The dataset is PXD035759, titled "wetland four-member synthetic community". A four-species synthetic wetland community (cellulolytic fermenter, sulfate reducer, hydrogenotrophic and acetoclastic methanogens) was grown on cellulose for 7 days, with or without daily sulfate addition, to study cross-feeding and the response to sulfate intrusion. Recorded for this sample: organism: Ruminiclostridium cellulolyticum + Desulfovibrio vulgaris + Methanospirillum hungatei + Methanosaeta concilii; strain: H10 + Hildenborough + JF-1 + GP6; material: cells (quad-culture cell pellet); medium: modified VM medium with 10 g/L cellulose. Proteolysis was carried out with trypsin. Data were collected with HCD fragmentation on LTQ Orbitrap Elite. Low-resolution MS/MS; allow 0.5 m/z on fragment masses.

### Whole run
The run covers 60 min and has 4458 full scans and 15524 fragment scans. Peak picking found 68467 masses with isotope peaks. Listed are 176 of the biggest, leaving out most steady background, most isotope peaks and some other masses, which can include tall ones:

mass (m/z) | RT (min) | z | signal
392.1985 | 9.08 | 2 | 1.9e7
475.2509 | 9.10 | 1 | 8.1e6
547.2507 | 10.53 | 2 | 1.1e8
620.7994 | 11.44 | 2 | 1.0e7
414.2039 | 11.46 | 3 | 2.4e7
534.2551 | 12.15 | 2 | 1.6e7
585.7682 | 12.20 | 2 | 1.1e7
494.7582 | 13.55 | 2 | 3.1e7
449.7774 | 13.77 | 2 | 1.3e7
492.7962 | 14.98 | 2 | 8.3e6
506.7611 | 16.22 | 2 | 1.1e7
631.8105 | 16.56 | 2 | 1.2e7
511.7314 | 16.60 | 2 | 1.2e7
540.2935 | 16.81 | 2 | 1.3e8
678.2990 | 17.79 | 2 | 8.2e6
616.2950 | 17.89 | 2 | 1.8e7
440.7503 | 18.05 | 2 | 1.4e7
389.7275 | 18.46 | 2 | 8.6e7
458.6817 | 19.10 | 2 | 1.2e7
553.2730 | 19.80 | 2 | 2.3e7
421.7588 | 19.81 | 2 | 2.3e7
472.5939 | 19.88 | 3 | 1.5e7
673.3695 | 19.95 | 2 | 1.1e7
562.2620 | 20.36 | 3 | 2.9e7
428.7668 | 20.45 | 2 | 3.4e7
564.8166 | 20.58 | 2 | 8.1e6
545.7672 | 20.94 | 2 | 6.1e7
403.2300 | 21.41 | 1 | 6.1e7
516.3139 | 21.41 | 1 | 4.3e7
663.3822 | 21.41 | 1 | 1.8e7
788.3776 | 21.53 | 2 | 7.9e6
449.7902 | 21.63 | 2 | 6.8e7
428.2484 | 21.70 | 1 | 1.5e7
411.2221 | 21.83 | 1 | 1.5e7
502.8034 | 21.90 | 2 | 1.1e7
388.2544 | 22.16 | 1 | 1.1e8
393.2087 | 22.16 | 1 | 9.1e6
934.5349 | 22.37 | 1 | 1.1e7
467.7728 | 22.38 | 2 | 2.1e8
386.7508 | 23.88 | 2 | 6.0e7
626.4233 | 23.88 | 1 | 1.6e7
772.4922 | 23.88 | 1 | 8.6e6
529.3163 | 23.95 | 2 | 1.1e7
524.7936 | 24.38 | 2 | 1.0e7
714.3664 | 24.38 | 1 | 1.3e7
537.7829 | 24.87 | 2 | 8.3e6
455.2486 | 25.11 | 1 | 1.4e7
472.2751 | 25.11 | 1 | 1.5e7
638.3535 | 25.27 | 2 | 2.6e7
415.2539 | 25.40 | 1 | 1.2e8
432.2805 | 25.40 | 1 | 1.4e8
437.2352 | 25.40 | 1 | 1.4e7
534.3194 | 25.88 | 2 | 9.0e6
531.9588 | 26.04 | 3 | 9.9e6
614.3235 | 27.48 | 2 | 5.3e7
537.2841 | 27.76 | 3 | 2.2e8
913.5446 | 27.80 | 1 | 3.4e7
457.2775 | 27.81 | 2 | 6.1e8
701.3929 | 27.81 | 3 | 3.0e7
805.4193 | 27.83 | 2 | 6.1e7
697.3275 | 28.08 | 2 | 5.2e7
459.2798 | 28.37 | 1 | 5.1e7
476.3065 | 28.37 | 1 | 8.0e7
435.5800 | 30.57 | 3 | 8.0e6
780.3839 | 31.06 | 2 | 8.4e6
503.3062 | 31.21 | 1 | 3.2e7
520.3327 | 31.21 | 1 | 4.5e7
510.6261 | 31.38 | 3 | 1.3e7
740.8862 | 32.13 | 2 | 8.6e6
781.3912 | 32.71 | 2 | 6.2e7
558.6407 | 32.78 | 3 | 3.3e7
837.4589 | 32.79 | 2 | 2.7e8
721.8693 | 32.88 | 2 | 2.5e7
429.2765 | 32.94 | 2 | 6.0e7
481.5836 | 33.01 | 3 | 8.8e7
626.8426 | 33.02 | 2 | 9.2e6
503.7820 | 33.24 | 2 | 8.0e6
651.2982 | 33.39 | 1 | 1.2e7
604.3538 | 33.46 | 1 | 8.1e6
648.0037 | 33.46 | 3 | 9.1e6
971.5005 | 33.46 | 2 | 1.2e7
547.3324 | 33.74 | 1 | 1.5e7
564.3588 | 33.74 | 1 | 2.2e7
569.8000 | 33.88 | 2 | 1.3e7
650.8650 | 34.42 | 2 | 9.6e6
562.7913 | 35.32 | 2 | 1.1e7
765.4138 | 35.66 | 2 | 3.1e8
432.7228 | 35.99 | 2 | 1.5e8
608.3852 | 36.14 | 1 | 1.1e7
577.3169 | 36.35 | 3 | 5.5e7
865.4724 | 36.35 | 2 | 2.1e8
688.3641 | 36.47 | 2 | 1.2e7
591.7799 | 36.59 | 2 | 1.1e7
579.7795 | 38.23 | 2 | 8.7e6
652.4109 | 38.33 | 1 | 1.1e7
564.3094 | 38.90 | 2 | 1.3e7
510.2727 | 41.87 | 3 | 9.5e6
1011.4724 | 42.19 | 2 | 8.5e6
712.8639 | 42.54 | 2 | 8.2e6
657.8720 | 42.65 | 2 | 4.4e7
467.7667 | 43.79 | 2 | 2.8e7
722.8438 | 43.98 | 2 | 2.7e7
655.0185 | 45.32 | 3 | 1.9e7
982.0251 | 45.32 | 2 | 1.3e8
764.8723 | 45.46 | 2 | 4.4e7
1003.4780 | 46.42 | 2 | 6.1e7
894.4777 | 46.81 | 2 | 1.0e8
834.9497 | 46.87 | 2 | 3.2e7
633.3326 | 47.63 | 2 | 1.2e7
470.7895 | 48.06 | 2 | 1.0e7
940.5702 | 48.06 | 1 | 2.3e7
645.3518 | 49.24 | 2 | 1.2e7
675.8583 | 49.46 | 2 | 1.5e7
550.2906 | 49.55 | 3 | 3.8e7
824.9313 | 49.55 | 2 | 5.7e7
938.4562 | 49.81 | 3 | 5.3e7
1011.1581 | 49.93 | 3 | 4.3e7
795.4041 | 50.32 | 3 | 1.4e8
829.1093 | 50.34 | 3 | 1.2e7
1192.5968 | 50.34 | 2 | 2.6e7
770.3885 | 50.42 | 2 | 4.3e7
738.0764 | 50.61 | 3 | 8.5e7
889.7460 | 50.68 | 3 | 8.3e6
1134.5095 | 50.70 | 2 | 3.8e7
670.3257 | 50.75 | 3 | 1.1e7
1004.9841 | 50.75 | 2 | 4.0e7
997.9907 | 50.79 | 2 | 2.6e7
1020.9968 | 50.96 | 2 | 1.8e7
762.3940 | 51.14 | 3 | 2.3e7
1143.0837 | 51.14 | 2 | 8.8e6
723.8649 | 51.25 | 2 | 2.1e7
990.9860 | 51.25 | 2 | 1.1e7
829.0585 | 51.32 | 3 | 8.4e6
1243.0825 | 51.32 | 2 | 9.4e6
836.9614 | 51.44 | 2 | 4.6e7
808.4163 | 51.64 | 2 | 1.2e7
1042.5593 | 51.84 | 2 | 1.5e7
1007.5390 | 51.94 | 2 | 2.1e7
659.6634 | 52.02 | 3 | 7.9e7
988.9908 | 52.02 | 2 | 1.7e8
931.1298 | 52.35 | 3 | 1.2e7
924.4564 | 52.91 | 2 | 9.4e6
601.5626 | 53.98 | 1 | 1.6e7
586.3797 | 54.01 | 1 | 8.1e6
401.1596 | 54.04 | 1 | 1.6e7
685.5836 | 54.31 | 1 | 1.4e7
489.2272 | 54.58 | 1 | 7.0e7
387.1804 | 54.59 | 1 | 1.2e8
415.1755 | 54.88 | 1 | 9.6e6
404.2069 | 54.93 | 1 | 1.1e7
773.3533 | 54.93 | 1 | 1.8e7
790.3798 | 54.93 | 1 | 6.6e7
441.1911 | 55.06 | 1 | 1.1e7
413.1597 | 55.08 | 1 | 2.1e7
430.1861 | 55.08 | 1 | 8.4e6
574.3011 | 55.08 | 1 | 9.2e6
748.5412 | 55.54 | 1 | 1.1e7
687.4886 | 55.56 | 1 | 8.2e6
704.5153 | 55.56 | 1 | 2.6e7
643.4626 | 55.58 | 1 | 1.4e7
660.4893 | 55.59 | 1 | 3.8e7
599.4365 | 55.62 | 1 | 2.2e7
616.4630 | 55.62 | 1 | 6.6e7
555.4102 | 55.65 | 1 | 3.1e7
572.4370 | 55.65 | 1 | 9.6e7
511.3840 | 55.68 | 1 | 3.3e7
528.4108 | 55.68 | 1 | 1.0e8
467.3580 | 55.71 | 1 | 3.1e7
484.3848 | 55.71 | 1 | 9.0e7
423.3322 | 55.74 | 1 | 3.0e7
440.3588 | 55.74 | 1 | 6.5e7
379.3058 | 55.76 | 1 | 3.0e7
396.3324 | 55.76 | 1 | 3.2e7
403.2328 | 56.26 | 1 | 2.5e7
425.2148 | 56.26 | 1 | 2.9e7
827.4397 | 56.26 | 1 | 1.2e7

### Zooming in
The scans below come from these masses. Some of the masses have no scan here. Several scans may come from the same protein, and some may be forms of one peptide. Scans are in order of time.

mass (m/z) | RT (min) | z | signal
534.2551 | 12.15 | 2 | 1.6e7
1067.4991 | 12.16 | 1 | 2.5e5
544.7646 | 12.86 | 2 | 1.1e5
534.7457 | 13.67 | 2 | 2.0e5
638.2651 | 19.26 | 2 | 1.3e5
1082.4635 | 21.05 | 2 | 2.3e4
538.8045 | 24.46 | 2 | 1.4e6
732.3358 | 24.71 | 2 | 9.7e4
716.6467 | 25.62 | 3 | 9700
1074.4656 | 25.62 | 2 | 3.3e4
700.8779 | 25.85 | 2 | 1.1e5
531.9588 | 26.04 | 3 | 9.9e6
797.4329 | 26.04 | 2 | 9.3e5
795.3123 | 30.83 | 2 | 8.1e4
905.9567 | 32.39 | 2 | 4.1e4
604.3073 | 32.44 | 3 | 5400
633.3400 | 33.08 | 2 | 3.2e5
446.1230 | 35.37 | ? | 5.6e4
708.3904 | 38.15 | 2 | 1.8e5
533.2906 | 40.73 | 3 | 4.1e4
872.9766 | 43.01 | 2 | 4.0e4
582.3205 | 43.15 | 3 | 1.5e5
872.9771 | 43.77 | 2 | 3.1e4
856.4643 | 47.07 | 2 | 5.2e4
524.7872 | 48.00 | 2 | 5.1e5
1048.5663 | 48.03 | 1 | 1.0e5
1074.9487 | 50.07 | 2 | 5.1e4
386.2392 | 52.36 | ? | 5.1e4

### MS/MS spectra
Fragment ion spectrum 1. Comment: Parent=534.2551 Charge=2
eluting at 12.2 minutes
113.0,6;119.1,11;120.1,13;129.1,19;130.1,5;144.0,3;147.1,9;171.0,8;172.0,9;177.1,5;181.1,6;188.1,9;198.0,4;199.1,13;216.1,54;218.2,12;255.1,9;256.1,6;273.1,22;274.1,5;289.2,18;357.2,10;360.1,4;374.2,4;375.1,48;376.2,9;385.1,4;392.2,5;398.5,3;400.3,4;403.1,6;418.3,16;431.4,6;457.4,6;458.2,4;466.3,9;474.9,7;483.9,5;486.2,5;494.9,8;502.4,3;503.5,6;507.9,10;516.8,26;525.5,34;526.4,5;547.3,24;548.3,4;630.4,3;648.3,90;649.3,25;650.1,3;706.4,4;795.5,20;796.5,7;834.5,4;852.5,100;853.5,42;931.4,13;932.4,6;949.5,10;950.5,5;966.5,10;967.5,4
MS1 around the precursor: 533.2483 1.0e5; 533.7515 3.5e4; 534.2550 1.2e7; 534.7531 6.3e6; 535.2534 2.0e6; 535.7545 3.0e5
Explained peaks:
m/z 147.1: y1
m/z 218.2: y2
m/z 289.2: y3
m/z 418.3: y4
m/z 547.3: y5
m/z 648.3: y6
m/z 795.5: y7
m/z 852.5: y8
m/z 966.5: y9
m/z 483.9: y9²⁺
m/z 216.1: b2
m/z 273.1: b3
m/z 129.1: y1-H2O
m/z 400.3: y4-H2O
m/z 630.4: y6-H2O
m/z 949.5: y9-NH3
m/z 198.0: b2-H2O
m/z 199.1: b2-NH3
m/z 255.1: b3-H2O
m/z 403.1: b4-NH3
m/z 188.1: a2
m/z 392.2: a4
m/z 525.5: prec-H2O²⁺
m/z 120.1: Imm-F
m/z 548.3: y5 M+1
m/z 649.3: y6 M+1
m/z 796.5: y7 M+1
m/z 853.5: y8 M+1
m/z 950.5: y9-NH3 M+1
m/z 967.5: y9 M+1
Potential peptides:
* TNGFTEEAAK | near certain

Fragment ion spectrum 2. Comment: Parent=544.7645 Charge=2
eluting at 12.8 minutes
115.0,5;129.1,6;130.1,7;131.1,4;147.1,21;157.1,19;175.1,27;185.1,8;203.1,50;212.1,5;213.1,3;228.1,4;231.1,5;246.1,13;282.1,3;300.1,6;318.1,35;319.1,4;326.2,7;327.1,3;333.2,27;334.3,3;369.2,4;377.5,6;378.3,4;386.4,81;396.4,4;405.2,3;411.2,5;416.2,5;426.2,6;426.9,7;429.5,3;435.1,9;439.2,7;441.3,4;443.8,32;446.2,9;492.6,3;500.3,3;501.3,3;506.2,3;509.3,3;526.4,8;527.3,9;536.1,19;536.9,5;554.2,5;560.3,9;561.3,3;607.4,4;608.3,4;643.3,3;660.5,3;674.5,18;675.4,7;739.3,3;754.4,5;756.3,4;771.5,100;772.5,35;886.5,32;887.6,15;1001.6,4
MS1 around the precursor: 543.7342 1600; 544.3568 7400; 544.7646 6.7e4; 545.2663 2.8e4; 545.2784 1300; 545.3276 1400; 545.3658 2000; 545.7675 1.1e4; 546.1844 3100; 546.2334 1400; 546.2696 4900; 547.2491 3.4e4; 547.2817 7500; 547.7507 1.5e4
Explained peaks:
m/z 147.1: y1
m/z 246.1: y2
m/z 333.2: y3
m/z 446.2: y4
m/z 560.3: y5
m/z 674.5: y6
m/z 771.5: y7
m/z 386.4: y7²⁺
m/z 886.5: y8
m/z 443.8: y8²⁺
m/z 1001.6: y9
m/z 203.1: b2
m/z 318.1: b3
m/z 643.3: b6
m/z 756.3: b7
m/z 129.1: y1-H2O
m/z 130.1: y1-NH3
m/z 228.1: y2-H2O
m/z 754.4: y7-NH3
m/z 185.1: b2-H2O
m/z 300.1: b3-H2O
m/z 739.3: b7-NH3
m/z 175.1: a2
m/z 536.1: prec-H2O²⁺
m/z 561.3: y5 M+1
m/z 675.4: y6 M+1
m/z 772.5: y7 M+1
m/z 887.6: y8 M+1
Potential peptides:
* SDDPNNISVK | near certain

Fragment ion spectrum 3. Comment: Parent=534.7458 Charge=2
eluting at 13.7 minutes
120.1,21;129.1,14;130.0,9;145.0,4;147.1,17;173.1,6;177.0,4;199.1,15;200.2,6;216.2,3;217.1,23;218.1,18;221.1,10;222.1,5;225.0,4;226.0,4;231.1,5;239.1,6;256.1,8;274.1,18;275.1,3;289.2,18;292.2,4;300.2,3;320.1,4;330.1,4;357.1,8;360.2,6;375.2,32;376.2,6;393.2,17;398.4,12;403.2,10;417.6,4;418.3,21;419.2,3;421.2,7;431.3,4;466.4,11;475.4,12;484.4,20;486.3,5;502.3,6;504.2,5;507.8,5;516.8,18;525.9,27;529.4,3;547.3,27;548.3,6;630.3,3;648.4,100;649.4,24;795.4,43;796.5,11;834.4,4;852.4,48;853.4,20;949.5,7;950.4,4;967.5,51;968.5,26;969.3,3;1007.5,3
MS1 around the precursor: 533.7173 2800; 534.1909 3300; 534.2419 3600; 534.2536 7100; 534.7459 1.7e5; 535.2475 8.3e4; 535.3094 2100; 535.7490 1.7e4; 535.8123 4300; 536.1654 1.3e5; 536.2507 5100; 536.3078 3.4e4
Compared with scan 1, this peptide measures about 0.98 Da heavier. Recurring here: scan 1's y2, y3, y4, y5, y6, y7, y8 and y9²⁺.
Explained peaks:
m/z 147.1: y1
m/z 218.1: y2
m/z 289.2: y3
m/z 418.3: y4
m/z 547.3: y5
m/z 648.4: y6
m/z 795.4: y7
m/z 398.4: y7²⁺
m/z 852.4: y8
m/z 967.5: y9
m/z 484.4: y9²⁺
m/z 217.1: b2
m/z 274.1: b3
m/z 421.2: b4
m/z 129.1: y1-H2O
m/z 529.4: y5-H2O
m/z 630.3: y6-H2O
m/z 949.5: y9-H2O
m/z 475.4: y9-H2O²⁺
m/z 199.1: b2-H2O
m/z 256.1: b3-H2O
m/z 403.2: b4-H2O
m/z 504.2: b5-H2O
m/z 393.2: a4
m/z 525.9: prec-H2O²⁺
m/z 120.1: Imm-F
m/z 419.2: y4 M+1
m/z 548.3: y5 M+1
m/z 649.4: y6 M+1
m/z 796.5: y7 M+1
m/z 853.4: y8 M+1
m/z 968.5: y9 M+1
Potential peptides:
* TN[Deamidated]GFTEEAAK | near certain

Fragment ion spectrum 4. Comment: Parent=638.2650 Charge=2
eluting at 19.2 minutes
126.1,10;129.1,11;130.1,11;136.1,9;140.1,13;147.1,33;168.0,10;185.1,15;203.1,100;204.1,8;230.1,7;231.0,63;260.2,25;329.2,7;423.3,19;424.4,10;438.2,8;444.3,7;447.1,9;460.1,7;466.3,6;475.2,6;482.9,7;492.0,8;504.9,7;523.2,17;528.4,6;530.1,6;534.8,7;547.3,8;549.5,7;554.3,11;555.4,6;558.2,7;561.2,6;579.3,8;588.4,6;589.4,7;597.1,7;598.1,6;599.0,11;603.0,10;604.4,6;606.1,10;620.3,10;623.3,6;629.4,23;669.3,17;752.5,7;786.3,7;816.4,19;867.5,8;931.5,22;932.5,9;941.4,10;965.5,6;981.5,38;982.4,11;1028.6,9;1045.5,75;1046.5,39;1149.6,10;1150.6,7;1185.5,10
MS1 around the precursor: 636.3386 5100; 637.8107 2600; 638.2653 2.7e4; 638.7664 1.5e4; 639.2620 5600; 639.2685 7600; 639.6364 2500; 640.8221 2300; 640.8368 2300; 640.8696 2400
Explained peaks:
m/z 147.1: y1
m/z 260.2: y2
m/z 423.3: y3
m/z 554.3: y4
m/z 669.3: y5
m/z 816.4: y6
m/z 931.5: y7
m/z 466.3: y7²⁺
m/z 1045.5: y8
m/z 523.2: y8²⁺
m/z 231.0: b2
m/z 460.1: b4
m/z 129.1: y1-H2O
m/z 130.1: y1-NH3
m/z 203.1: a2
m/z 629.4: prec-H2O²⁺
m/z 136.1: Imm-Y
m/z 932.5: y7 M+1
m/z 1046.5: y8 M+1
Potential peptides:
* TENDM[Oxidation]DMYLK | near certain

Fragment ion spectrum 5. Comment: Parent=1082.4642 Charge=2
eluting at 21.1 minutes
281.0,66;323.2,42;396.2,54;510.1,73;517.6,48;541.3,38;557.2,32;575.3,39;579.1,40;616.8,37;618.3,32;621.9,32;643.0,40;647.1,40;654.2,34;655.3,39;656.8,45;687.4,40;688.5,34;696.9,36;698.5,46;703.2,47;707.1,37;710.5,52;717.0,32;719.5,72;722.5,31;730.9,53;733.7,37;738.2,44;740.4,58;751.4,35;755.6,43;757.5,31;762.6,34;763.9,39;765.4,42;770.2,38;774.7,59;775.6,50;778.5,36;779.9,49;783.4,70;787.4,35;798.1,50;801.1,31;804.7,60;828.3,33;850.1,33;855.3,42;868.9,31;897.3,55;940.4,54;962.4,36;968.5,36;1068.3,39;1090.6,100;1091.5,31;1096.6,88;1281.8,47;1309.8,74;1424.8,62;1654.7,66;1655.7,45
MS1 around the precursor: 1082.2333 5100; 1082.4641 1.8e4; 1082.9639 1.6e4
Explained peaks:
m/z 281.0: y2
m/z 396.2: y3
m/z 510.1: y4
m/z 740.4: y6
m/z 855.3: y7
m/z 1068.3: y9
m/z 541.3: b5
m/z 783.4: b7
m/z 968.5: b9
m/z 1096.6: b10
m/z 1309.8: b12
m/z 1424.8: b13
m/z 1654.7: b15
m/z 765.4: b7-H2O
m/z 1655.7: b15 M+1
Potential peptides:
* NGRVNIENAQNVDTENDM[Oxidation]D | near certain

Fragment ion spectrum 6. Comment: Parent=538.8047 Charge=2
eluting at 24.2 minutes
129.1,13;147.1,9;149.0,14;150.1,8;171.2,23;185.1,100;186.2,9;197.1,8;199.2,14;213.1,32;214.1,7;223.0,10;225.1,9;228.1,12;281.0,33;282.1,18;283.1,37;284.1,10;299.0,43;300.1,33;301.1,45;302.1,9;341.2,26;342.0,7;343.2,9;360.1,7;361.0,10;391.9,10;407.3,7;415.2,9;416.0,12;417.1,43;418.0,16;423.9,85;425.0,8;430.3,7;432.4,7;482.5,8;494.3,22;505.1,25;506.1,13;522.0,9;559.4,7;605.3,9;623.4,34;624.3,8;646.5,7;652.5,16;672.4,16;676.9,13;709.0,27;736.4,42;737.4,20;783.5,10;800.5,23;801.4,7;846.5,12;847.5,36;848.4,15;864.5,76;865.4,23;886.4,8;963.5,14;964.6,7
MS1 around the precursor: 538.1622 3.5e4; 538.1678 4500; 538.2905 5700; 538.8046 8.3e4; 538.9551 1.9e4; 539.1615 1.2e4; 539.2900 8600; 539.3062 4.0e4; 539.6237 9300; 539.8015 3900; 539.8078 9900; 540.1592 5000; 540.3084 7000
Explained peaks:
m/z 147.1: y1
m/z 407.3: y3
m/z 494.3: y4
m/z 623.4: y5
m/z 736.4: y6
m/z 864.5: y7
m/z 963.5: y8
m/z 482.5: y8²⁺
m/z 213.1: b2
m/z 341.2: b3
m/z 129.1: y1-H2O
m/z 605.3: y5-H2O
m/z 846.5: y7-H2O
m/z 800.5: b7-NH3
m/z 185.1: a2
m/z 624.3: y5 M+1
m/z 737.4: y6 M+1
m/z 801.4: b7-NH3 M+1
m/z 865.4: y7 M+1
m/z 964.6: y8 M+1
Potential peptides:
* IVQLESM[Oxidation]LK | near certain

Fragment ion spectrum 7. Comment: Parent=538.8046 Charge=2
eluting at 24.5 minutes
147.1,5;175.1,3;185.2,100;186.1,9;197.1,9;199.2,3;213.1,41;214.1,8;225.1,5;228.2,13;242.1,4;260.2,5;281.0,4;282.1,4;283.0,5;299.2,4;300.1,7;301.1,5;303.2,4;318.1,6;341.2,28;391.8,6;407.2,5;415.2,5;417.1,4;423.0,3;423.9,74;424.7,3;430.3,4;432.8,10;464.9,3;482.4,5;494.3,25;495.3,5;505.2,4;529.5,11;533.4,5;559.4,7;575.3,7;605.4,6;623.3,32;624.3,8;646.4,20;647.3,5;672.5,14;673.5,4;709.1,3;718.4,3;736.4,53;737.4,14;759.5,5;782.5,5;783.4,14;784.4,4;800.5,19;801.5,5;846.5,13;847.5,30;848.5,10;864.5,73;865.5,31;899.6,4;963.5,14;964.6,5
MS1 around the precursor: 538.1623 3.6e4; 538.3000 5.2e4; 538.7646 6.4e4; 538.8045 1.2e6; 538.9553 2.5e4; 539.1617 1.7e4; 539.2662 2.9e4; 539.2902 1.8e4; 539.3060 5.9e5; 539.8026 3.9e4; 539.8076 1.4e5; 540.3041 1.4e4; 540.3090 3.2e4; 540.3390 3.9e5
The same precursor as scan 6 and at about the same time. Shared peaks include that scan's y1, y3, y4, y5, y6, y7, y8 and y8²⁺.
Explained peaks:
m/z 147.1: y1
m/z 260.2: y2
m/z 407.2: y3
m/z 494.3: y4
m/z 623.3: y5
m/z 736.4: y6
m/z 864.5: y7
m/z 432.8: y7²⁺
m/z 963.5: y8
m/z 482.4: y8²⁺
m/z 213.1: b2
m/z 341.2: b3
m/z 242.1: y2-H2O
m/z 605.4: y5-H2O
m/z 718.4: y6-H2O
m/z 846.5: y7-H2O
m/z 847.5: y7-NH3
m/z 423.9: y7-H2O²⁺
m/z 185.2: a2
m/z 495.3: y4 M+1
m/z 624.3: y5 M+1
m/z 737.4: y6 M+1
m/z 848.5: y7-NH3 M+1
m/z 865.5: y7 M+1
m/z 964.6: y8 M+1
Potential peptides:
* IVQLESM[Oxidation]LK | near certain

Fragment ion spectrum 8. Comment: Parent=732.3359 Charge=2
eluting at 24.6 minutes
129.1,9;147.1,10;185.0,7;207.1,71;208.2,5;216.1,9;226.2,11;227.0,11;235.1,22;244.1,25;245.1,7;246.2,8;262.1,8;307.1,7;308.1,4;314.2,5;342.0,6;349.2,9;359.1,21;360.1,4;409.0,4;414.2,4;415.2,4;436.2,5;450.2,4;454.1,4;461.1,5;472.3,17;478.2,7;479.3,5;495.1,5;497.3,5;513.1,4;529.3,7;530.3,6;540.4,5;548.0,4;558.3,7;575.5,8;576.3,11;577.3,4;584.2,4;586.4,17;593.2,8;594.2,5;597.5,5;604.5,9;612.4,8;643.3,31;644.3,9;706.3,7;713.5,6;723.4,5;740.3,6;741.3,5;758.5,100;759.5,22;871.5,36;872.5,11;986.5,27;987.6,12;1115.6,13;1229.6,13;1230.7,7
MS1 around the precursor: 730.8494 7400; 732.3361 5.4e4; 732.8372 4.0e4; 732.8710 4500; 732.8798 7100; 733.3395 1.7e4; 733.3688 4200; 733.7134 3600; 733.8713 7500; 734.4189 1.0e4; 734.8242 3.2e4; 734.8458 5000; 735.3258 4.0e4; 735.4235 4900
Explained peaks:
m/z 147.1: y1
m/z 246.2: y2
m/z 472.3: y4
m/z 529.3: y5
m/z 586.4: y6
m/z 643.3: y7
m/z 758.5: y8
m/z 871.5: y9
m/z 986.5: y10
m/z 1115.6: y11
m/z 558.3: y11²⁺
m/z 1229.6: y12
m/z 235.1: b2
m/z 349.2: b3
m/z 478.2: b4
m/z 593.2: b5
m/z 706.3: b6
m/z 129.1: y1-H2O
m/z 740.3: y8-H2O
m/z 461.1: b4-NH3
m/z 576.3: b5-NH3
m/z 207.1: a2
m/z 450.2: a4
m/z 723.4: prec-H2O²⁺
m/z 577.3: b5-NH3 M+1
m/z 644.3: y7 M+1
m/z 759.5: y8 M+1
m/z 872.5: y9 M+1
m/z 987.6: y10 M+1
m/z 1230.7: y12 M+1
Potential peptides:
* SFNEDIN[Deamidated]GGGPEVK | near certain

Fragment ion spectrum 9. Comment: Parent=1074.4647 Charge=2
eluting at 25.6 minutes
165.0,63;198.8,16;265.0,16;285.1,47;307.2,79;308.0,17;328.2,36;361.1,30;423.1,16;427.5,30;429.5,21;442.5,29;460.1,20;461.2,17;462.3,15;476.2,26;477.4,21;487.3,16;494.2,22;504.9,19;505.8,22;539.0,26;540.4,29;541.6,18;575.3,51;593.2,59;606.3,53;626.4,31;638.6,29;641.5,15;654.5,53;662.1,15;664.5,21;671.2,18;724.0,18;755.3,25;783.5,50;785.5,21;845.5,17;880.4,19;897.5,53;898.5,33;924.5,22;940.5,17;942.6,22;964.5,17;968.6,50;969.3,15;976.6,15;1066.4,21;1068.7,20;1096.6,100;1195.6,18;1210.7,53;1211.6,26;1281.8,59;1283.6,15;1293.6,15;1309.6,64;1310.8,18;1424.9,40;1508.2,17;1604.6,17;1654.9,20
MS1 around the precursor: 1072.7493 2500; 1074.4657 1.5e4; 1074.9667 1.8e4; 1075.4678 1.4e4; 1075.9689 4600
Compared with scan 5, the neutral mass is about 16.00 Da lighter. Recurring here: that scan's b7, b9, b10, b12, b13 and b15. Shifted by that mass: that scan's y2 to 265.0, y4 to 494.2.
Explained peaks:
m/z 265.0: y2
m/z 494.2: y4
m/z 328.2: b3
m/z 427.5: b4
m/z 654.5: b6
m/z 783.5: b7
m/z 897.5: b8
m/z 968.6: b9
m/z 1096.6: b10
m/z 1210.7: b11
m/z 1309.6: b12
m/z 1424.9: b13
m/z 1654.9: b15
m/z 942.6: b17²⁺
m/z 476.2: y4-H2O
m/z 880.4: b8-NH3
m/z 626.4: a6
m/z 755.3: a7
m/z 940.5: a9
m/z 606.3: b11²⁺ or y5-NH3
m/z 898.5: b8 M+1
m/z 1211.6: b11 M+1
m/z 1310.8: b12 M+1
Potential peptides:
* NGRVNIENAQNVDTENDMD | near certain

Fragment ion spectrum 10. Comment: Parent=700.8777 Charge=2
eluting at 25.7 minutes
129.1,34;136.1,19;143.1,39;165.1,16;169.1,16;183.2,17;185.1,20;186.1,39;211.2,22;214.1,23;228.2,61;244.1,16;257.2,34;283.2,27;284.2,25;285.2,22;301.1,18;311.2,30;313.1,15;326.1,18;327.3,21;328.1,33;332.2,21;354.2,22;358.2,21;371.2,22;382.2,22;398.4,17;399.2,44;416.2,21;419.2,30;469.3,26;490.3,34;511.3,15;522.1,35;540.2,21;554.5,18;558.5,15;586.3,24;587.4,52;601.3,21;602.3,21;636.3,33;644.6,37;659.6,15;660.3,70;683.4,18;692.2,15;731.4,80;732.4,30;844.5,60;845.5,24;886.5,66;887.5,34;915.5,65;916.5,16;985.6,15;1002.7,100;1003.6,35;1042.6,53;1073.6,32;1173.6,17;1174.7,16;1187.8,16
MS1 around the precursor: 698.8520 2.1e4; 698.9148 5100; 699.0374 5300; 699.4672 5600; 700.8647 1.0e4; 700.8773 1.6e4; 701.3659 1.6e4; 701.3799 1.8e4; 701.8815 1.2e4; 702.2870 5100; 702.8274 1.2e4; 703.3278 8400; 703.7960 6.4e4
Explained peaks:
m/z 332.2: y3
m/z 419.2: y4
m/z 490.3: y5
m/z 660.3: y7
m/z 731.4: y8
m/z 844.5: y9
m/z 915.5: y10
m/z 1002.7: y11
m/z 1073.6: y12
m/z 1187.8: y13
m/z 143.1: b2
m/z 214.1: b3
m/z 328.1: b4
m/z 399.2: b5
m/z 129.1: y1-H2O
m/z 257.2: y2-H2O
m/z 586.3: y6-NH3
m/z 985.6: y11-NH3
m/z 311.2: b4-NH3
m/z 382.2: b5-NH3
m/z 469.3: b6-NH3
m/z 540.2: b7-NH3
m/z 186.1: a3
m/z 371.2: a5
m/z 732.4: y8 M+1
m/z 845.5: y9 M+1
m/z 916.5: y10 M+1
m/z 1003.6: y11 M+1
Potential peptides:
* AAANASAIAGLASGQK | near certain

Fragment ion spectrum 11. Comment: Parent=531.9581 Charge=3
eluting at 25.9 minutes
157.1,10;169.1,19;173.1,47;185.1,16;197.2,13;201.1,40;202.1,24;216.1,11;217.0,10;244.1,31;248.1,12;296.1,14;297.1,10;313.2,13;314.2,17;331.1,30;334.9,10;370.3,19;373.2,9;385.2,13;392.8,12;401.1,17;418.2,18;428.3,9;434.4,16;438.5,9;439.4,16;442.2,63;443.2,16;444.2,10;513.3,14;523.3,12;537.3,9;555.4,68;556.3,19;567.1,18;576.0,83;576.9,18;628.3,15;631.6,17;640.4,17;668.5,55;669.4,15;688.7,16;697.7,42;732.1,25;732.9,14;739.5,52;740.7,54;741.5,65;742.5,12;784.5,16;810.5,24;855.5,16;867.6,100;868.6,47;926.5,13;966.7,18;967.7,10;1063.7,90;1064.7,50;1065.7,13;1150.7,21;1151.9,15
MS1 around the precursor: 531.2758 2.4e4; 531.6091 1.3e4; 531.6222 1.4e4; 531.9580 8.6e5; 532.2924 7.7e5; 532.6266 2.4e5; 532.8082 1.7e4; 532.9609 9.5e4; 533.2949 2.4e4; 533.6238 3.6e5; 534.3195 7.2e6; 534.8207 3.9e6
Explained peaks:
m/z 248.1: y2
m/z 385.2: y3
m/z 442.2: y4
m/z 555.4: y5
m/z 668.5: y6
m/z 334.9: y6²⁺
m/z 739.5: y7
m/z 370.3: y7²⁺
m/z 810.5: y8
m/z 867.6: y9
m/z 434.4: y9²⁺
m/z 966.7: y10
m/z 1063.7: y11
m/z 1150.7: y12
m/z 576.0: y12²⁺
m/z 640.4: y13²⁺
m/z 697.7: y14²⁺
m/z 740.7: y15²⁺
m/z 201.1: b2
m/z 628.3: b6
m/z 784.5: b8
m/z 392.8: b8²⁺
m/z 855.5: b9
m/z 428.3: b9²⁺
m/z 926.5: b10
m/z 537.3: y5-H2O
m/z 513.3: b5-H2O
m/z 173.1: a2
m/z 443.2: y4 M+1
m/z 556.3: y5 M+1
m/z 669.4: y6 M+1
m/z 868.6: y9 M+1
m/z 967.7: y10 M+1
m/z 1064.7: y11 M+1
m/z 1151.9: y12 M+1
Potential peptides:
* ISNESPVGAALIGHTK | near certain

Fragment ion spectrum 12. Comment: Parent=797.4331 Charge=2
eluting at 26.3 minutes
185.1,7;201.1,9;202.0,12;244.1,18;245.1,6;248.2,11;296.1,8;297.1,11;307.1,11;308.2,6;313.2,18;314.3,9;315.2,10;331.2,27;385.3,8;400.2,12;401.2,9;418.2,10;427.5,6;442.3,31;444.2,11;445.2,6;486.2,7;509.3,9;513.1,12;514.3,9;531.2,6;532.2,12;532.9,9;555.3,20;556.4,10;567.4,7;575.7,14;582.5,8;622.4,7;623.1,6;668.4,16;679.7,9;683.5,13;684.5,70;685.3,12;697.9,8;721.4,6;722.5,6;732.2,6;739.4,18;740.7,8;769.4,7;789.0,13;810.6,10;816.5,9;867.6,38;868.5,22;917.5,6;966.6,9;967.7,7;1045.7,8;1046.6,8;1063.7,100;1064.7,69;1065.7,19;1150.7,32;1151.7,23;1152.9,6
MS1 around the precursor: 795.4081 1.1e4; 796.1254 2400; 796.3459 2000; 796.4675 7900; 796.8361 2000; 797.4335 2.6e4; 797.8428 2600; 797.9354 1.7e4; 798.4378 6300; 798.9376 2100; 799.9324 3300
The same neutral mass as scan 11, at another charge and at about the same time. Shared peaks include scan 11's y5, y6, y7, y8, y9, y10, y11 and y12.
Explained peaks:
m/z 248.2: y2
m/z 385.3: y3
m/z 442.3: y4
m/z 555.3: y5
m/z 668.4: y6
m/z 739.4: y7
m/z 810.6: y8
m/z 867.6: y9
m/z 966.6: y10
m/z 1063.7: y11
m/z 1150.7: y12
m/z 201.1: b2
m/z 315.2: b3
m/z 444.2: b4
m/z 531.2: b5
m/z 721.4: y7-H2O
m/z 1045.7: y11-H2O
m/z 1046.6: y11-NH3
m/z 297.1: b3-H2O
m/z 556.4: y5 M+1
m/z 868.5: y9 M+1
m/z 967.7: y10 M+1
m/z 1064.7: y11 M+1
m/z 1151.7: y12 M+1
Potential peptides:
* ISNESPVGAALIGHTK | near certain

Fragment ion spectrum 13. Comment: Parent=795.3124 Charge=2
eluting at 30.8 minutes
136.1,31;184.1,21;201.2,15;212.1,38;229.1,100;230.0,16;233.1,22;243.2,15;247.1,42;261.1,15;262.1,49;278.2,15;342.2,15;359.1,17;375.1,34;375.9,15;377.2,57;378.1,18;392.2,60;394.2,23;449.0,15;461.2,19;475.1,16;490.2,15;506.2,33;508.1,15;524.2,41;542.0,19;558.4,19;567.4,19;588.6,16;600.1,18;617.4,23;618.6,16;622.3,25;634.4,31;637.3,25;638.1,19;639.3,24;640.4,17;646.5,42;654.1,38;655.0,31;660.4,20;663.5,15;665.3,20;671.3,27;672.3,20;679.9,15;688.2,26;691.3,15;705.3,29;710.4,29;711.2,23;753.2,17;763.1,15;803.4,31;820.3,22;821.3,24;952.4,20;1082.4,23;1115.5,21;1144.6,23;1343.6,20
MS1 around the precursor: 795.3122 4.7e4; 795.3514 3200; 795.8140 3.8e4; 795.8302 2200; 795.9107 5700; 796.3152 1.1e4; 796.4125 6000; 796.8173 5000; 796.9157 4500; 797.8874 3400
Explained peaks:
m/z 247.1: y2
m/z 394.2: y3
m/z 508.1: y4
m/z 229.1: b2
m/z 392.2: b3
m/z 506.2: b4
m/z 634.4: b5
m/z 705.3: b6
m/z 820.3: b7
m/z 1082.4: b9
m/z 1343.6: b11
m/z 490.2: y4-H2O
m/z 753.2: y6-NH3
m/z 212.1: b2-NH3
m/z 375.1: b3-NH3
m/z 688.2: b6-NH3
m/z 201.2: a2
m/z 136.1: Imm-Y
Potential peptides:
* NNYNQADFDNM[Oxidation]ID | near certain

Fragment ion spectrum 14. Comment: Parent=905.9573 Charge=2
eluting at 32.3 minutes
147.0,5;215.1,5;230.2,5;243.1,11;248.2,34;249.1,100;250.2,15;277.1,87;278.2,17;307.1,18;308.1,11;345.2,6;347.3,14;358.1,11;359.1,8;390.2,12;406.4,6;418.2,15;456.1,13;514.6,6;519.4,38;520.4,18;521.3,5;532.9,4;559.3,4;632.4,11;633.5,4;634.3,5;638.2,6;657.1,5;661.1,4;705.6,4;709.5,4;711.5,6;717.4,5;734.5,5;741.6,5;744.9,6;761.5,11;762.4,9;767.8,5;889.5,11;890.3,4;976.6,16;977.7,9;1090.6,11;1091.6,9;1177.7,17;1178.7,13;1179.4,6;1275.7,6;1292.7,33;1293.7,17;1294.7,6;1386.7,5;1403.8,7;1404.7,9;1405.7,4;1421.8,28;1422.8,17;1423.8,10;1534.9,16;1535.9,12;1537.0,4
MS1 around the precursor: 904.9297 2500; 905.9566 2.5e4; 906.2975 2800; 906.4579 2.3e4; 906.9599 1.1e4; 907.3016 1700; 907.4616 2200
Explained peaks:
m/z 147.0: y1
m/z 248.2: y2
m/z 347.3: y3
m/z 418.2: y4
m/z 632.4: y6
m/z 761.5: y7
m/z 889.5: y8
m/z 976.6: y9
m/z 1090.6: y10
m/z 1177.7: y11
m/z 1292.7: y12
m/z 1421.8: y13
m/z 711.5: y13²⁺
m/z 1534.9: y14
m/z 277.1: b2
m/z 390.2: b3
m/z 634.3: b5
m/z 230.2: y2-H2O
m/z 1403.8: y13-H2O
m/z 1404.7: y13-NH3
m/z 249.1: a2
m/z 519.4: y5 or b4
m/z 633.5: y6 M+1
m/z 890.3: y8 M+1
m/z 977.7: y9 M+1
m/z 1091.6: y10 M+1
m/z 1178.7: y11 M+1
m/z 1293.7: y12 M+1
m/z 1405.7: y13-NH3 M+1
m/z 1422.8: y13 M+1
m/z 1535.9: y14 M+1
Potential peptides:
* IYIEDSNSQEITAVTK | near certain

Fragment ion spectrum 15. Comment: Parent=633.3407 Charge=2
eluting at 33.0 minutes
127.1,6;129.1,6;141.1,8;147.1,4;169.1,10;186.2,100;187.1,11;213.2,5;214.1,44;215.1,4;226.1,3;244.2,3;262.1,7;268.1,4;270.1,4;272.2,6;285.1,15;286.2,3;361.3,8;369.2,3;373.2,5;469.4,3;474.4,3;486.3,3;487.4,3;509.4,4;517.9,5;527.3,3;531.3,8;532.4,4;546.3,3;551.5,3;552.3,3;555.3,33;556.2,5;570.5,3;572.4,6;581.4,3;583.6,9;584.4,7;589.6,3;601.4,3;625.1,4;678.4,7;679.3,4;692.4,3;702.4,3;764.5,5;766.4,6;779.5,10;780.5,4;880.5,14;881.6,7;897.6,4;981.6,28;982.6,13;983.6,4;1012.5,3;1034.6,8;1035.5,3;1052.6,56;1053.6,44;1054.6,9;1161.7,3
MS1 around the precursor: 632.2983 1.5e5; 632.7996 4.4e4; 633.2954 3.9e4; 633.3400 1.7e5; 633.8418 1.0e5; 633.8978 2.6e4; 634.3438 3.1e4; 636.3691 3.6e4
Explained peaks:
m/z 147.1: y1
m/z 262.1: y2
m/z 361.3: y3
m/z 474.4: y4
m/z 531.3: y5
m/z 678.4: y6
m/z 779.5: y7
m/z 880.5: y8
m/z 981.6: y9
m/z 1052.6: y10
m/z 214.1: b2
m/z 285.1: b3
m/z 487.4: b5
m/z 129.1: y1-H2O
m/z 244.2: y2-H2O
m/z 1034.6: y10-H2O
m/z 268.1: b3-NH3
m/z 369.2: b4-NH3
m/z 469.4: b5-H2O
m/z 186.2: a2
m/z 679.3: y6 M+1
m/z 780.5: y7 M+1
m/z 881.6: y8 M+1
m/z 982.6: y9 M+1
m/z 1053.6: y10 M+1
Potential peptides:
* NVATTTFGIVDK | near certain

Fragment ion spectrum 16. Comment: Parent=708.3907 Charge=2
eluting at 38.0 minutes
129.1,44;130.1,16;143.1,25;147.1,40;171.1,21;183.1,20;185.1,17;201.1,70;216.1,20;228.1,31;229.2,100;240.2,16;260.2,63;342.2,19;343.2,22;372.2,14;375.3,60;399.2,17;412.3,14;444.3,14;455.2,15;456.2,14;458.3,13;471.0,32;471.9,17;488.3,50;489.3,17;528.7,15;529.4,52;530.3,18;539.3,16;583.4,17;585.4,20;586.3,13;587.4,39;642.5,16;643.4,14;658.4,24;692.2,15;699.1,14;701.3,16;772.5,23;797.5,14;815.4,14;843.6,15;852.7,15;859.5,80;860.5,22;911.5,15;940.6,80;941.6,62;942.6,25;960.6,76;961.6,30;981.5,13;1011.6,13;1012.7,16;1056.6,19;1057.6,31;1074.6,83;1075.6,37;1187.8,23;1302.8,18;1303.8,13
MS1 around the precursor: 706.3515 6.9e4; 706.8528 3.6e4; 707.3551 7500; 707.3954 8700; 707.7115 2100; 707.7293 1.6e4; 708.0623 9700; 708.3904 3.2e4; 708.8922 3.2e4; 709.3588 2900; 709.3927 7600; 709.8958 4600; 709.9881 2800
Explained peaks:
m/z 147.1: y1
m/z 260.2: y2
m/z 375.3: y3
m/z 488.3: y4
m/z 587.4: y5
m/z 658.4: y6
m/z 772.5: y7
m/z 859.5: y8
m/z 960.6: y9
m/z 1074.6: y10
m/z 1187.8: y11
m/z 1302.8: y12
m/z 229.2: b2
m/z 342.2: b3
m/z 129.1: y1-H2O
m/z 1056.6: y10-H2O
m/z 1057.6: y10-NH3
m/z 539.3: b5-H2O
m/z 911.5: b9-NH3
m/z 201.1: a2
m/z 489.3: y4 M+1
m/z 860.5: y8 M+1
m/z 961.6: y9 M+1
m/z 1075.6: y10 M+1
m/z 1303.8: y12 M+1
Potential peptides:
* IDINTSNAVIDIK | near certain

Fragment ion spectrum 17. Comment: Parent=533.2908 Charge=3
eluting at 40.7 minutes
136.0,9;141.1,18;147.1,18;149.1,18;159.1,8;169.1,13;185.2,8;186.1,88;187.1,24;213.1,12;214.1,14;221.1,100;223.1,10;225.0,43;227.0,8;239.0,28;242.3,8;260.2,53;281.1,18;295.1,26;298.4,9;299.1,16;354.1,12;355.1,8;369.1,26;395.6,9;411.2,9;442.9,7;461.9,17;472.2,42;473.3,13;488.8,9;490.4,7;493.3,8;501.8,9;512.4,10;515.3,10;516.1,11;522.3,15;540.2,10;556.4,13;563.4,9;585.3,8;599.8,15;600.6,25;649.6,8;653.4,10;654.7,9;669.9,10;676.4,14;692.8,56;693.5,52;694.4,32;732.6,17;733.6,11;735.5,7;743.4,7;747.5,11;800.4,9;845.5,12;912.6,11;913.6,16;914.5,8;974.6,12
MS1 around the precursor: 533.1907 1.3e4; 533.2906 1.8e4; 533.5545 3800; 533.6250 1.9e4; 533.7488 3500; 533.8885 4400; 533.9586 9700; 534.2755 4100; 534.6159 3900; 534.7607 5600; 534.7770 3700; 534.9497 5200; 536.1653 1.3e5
Explained peaks:
m/z 147.1: y1
m/z 260.2: y2
m/z 472.2: y4
m/z 585.3: y5
m/z 845.5: y7
m/z 974.6: y8
m/z 556.4: y9²⁺
m/z 599.8: y10²⁺
m/z 649.6: y11²⁺
m/z 692.8: y12²⁺
m/z 214.1: b2
m/z 669.9: b12²⁺
m/z 242.3: y2-H2O
m/z 186.1: a2
m/z 473.3: y4 M+1
Potential peptides:
* NVSVSHEIFIPDIK | near certain

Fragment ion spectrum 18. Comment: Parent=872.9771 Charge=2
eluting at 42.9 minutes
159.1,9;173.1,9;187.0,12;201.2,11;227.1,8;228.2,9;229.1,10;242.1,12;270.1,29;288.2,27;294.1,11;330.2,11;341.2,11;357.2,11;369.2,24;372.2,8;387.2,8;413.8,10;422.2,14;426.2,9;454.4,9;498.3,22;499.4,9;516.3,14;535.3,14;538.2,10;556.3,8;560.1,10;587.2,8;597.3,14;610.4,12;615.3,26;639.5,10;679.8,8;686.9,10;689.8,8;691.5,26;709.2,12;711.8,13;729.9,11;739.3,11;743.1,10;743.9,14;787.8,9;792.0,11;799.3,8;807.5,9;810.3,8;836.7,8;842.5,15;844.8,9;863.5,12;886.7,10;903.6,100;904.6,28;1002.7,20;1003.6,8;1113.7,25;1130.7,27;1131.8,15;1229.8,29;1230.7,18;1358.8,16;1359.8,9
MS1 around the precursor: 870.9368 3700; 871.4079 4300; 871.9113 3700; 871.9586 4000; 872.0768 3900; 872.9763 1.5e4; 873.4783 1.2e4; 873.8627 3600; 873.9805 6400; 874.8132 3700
Explained peaks:
m/z 294.1: y2
m/z 422.2: y3
m/z 535.3: y4
m/z 691.5: y6
m/z 903.6: y8
m/z 1002.7: y9
m/z 1130.7: y10
m/z 1229.8: y11
m/z 1358.8: y12
m/z 844.8: y15²⁺
m/z 187.0: b2
m/z 288.2: b3
m/z 387.2: b4
m/z 516.3: b5
m/z 615.3: b6
m/z 842.5: b8
m/z 270.1: b3-H2O
m/z 369.2: b4-H2O
m/z 498.3: b5-H2O
m/z 597.3: b6-H2O
m/z 159.1: a2
m/z 499.4: b5-H2O M+1
m/z 904.6: y8 M+1
m/z 1003.6: y9 M+1
m/z 1131.8: y10 M+1
m/z 1230.7: y11 M+1
m/z 1359.8: y12 M+1
Potential peptides:
* GETVEVQVPDGVLKFK | near certain

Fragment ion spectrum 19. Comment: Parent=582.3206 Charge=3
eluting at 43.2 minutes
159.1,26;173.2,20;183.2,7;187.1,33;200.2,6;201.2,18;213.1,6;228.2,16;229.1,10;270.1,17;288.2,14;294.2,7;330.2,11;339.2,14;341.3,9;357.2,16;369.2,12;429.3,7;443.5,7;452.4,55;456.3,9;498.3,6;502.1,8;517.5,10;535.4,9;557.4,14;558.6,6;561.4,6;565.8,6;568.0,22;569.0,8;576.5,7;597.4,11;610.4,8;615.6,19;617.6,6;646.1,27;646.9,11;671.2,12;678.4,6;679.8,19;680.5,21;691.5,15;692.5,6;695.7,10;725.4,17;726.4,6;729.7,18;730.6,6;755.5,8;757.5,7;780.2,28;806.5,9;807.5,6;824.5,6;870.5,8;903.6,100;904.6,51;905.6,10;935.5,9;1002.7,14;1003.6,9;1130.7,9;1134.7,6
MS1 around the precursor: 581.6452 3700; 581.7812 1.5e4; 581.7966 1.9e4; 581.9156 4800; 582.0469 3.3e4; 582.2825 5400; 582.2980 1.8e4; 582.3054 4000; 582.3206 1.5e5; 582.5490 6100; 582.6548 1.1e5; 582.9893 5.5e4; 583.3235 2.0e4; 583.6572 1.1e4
Same neutral mass as scan 18, at another charge and at about the same time. The peaks in common include that scan's b2, b3, y2, y4, y6, y8, y9 and y10.
Explained peaks:
m/z 294.2: y2
m/z 535.4: y4
m/z 691.5: y6
m/z 806.5: y7
m/z 903.6: y8
m/z 452.4: y8²⁺
m/z 1002.7: y9
m/z 502.1: y9²⁺
m/z 1130.7: y10
m/z 565.8: y10²⁺
m/z 615.6: y11²⁺
m/z 679.8: y12²⁺
m/z 729.7: y13²⁺
m/z 780.2: y14²⁺
m/z 187.1: b2
m/z 288.2: b3
m/z 517.5: y4-H2O
m/z 443.5: y8-H2O²⁺
m/z 270.1: b3-H2O
m/z 369.2: b4-H2O
m/z 498.3: b5-H2O
m/z 725.4: b7-H2O
m/z 824.5: b8-H2O
m/z 159.1: a2
m/z 576.5: prec-H2O³⁺
m/z 692.5: y6 M+1
m/z 807.5: y7 M+1
m/z 904.6: y8 M+1
m/z 1003.6: y9 M+1
Potential peptides:
* GETVEVQVPDGVLKFK | near certain

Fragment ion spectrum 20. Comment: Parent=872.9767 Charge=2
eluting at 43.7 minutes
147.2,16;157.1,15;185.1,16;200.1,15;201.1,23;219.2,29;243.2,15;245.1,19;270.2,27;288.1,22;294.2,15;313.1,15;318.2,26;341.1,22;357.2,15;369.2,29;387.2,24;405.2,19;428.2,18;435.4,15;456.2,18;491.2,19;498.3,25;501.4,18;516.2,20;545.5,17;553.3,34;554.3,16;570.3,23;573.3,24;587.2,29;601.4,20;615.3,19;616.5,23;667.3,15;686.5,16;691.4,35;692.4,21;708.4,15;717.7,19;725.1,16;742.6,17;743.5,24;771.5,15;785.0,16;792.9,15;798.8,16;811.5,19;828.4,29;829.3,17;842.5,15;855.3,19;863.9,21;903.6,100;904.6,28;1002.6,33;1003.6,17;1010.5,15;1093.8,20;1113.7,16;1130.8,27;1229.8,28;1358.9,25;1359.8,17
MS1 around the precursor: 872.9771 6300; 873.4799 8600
Same precursor as scan 18. Shared peaks include scan 18's b8, y2, y6, y8, y9, y10, y11 and y12.
Explained peaks:
m/z 147.2: y1
m/z 294.2: y2
m/z 691.4: y6
m/z 903.6: y8
m/z 1002.6: y9
m/z 1130.8: y10
m/z 1229.8: y11
m/z 1358.9: y12
m/z 288.1: b3
m/z 387.2: b4
m/z 516.2: b5
m/z 615.3: b6
m/z 743.5: b7
m/z 842.5: b8
m/z 616.5: y5-H2O
m/z 1113.7: y10-NH3
m/z 270.2: b3-H2O
m/z 369.2: b4-H2O
m/z 498.3: b5-H2O
m/z 863.9: prec-H2O²⁺
m/z 692.4: y6 M+1
m/z 904.6: y8 M+1
m/z 1003.6: y9 M+1
m/z 1359.8: y12 M+1
Potential peptides:
* GETVEVQVPDGVLKFK | near certain

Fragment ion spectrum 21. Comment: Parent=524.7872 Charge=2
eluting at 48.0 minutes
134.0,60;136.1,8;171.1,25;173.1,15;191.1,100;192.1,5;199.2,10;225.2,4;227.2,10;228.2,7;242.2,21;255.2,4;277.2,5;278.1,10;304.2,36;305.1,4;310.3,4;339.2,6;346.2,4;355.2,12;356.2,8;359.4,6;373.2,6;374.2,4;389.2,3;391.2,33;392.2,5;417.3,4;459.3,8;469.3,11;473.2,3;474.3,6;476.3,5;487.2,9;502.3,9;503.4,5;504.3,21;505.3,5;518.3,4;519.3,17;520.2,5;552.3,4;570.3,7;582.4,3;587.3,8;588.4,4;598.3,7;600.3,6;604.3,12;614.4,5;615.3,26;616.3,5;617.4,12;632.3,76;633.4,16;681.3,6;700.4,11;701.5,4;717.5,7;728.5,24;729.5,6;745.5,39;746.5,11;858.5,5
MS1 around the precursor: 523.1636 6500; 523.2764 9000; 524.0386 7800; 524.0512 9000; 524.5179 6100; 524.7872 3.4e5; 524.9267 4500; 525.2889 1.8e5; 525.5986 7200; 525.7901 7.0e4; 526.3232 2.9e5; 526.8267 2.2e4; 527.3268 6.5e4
Explained peaks:
m/z 134.0: y1
m/z 191.1: y2
m/z 304.2: y3
m/z 417.3: y4
m/z 242.2: b2
m/z 355.2: b3
m/z 469.3: b4
m/z 632.3: b5
m/z 745.5: b6
m/z 858.5: b7
m/z 173.1: y2-H2O
m/z 225.2: b2-NH3
m/z 614.4: b5-H2O
m/z 615.3: b5-NH3
m/z 728.5: b6-NH3
m/z 604.3: a5
m/z 136.1: Imm-Y
m/z 616.3: b5-NH3 M+1
m/z 633.4: b5 M+1
m/z 729.5: b6-NH3 M+1
m/z 746.5: b6 M+1
Potential peptides:
* IQLNYIIGD | near certain

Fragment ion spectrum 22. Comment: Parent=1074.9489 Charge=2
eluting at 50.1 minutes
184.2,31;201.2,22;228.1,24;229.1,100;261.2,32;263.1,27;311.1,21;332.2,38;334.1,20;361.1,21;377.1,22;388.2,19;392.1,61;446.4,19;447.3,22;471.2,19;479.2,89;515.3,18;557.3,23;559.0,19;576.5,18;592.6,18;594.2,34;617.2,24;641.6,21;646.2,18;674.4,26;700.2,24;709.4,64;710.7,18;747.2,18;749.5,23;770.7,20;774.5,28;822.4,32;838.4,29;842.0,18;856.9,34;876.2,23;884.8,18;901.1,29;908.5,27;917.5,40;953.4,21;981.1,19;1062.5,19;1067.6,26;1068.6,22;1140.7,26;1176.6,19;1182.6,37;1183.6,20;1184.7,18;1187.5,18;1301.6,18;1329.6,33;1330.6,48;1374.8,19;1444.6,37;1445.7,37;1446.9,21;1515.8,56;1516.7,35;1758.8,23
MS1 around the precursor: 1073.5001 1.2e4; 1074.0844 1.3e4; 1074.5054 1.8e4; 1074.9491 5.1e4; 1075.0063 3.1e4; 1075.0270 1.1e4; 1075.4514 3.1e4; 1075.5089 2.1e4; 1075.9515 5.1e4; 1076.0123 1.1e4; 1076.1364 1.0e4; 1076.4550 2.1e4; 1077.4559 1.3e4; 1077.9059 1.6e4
Against scan 13, this peptide measures about 559.27 Da heavier. Shared peaks include that scan's b2 and b3. Moved by the same mass: that scan's y3 to 953.4 (y8 here), y4 to 1067.6 (y9 here).
Explained peaks:
m/z 261.2: y2
m/z 332.2: y3
m/z 479.2: y4
m/z 594.2: y5
m/z 709.4: y6
m/z 822.4: y7
m/z 953.4: y8
m/z 1067.6: y9
m/z 1182.6: y10
m/z 1329.6: y11
m/z 1444.6: y12
m/z 1515.8: y13
m/z 229.1: b2
m/z 392.1: b3
m/z 749.5: y13-H2O²⁺
m/z 617.2: b5-NH3
m/z 201.2: a2
m/z 1068.6: y9 M+1
m/z 1183.6: y10 M+1
m/z 1445.7: y12 M+1
m/z 1516.7: y13 M+1
Potential peptides:
* NNYNQADFDNMIDDFANK | near certain

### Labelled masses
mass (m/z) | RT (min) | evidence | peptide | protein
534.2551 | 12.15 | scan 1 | TNGFTEEAAK | Uncharacterized protein (B8I561)
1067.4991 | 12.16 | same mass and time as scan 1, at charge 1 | TNGFTEEAAK | Uncharacterized protein (B8I561)
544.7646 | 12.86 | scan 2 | SDDPNNISVK | Uncharacterized protein (B8I561)
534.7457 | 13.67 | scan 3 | TN[Deamidated]GFTEEAAK | Uncharacterized protein (B8I561)
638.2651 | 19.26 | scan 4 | TENDM[Oxidation]DMYLK | Uncharacterized protein (B8I561)
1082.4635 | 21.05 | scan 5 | NGRVNIENAQNVDTENDM[Oxidation]D | Uncharacterized protein (B8I561)
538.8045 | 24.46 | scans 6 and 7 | IVQLESM[Oxidation]LK | greA
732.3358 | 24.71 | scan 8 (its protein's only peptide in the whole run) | SFNEDIN[Deamidated]GGGPEVK | Uncharacterized protein (B8I1F2) (rests on one peptide)
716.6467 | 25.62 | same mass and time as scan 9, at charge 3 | NGRVNIENAQNVDTENDMD | Uncharacterized protein (B8I561)
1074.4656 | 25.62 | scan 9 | NGRVNIENAQNVDTENDMD | Uncharacterized protein (B8I561)
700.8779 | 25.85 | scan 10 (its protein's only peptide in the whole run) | AAANASAIAGLASGQK | rplJ (rests on one peptide)
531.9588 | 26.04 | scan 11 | ISNESPVGAALIGHTK | greA
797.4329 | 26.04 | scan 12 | ISNESPVGAALIGHTK | greA
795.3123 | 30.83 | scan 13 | NNYNQADFDNM[Oxidation]ID | Uncharacterized protein (B8I561)
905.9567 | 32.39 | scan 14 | IYIEDSNSQEITAVTK | Uncharacterized protein (B8I561)
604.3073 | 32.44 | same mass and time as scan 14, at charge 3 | IYIEDSNSQEITAVTK | Uncharacterized protein (B8I561)
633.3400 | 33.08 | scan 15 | NVATTTFGIVDK | Uncharacterized protein (B8I561)
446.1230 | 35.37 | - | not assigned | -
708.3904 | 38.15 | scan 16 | IDINTSNAVIDIK | Uncharacterized protein (B8I561)
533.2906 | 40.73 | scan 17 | NVSVSHEIFIPDIK | Uncharacterized protein (B8I561)
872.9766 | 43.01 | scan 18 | GETVEVQVPDGVLKFK | greA
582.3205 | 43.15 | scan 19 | GETVEVQVPDGVLKFK | greA
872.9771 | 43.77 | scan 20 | GETVEVQVPDGVLKFK | greA
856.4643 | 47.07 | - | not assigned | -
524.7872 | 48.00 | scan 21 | IQLNYIIGD | Uncharacterized protein (B8I561)
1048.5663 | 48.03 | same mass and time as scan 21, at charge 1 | IQLNYIIGD | Uncharacterized protein (B8I561)
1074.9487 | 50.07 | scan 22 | NNYNQADFDNMIDDFANK | Uncharacterized protein (B8I561)
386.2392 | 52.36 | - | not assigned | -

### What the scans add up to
- Scans 1, 2, 3, 4, 5, 9, 13, 14, 15, 16, 17, 21 and 22: 11 peptides of Uncharacterized protein (Ccel_0254, B8I561). These scans cover residues 49-58, 72-89, 96-107, 183-192, 199-212, 225-240, 263-271, 273-285 and 298-320 of its 400 residues.
- Scans 6, 7, 11, 12, 18, 19 and 20: 3 peptides of Transcription elongation factor GreA (greA, B8I5W3). These scans cover residues 64-72 and 121-152 of its 158 residues.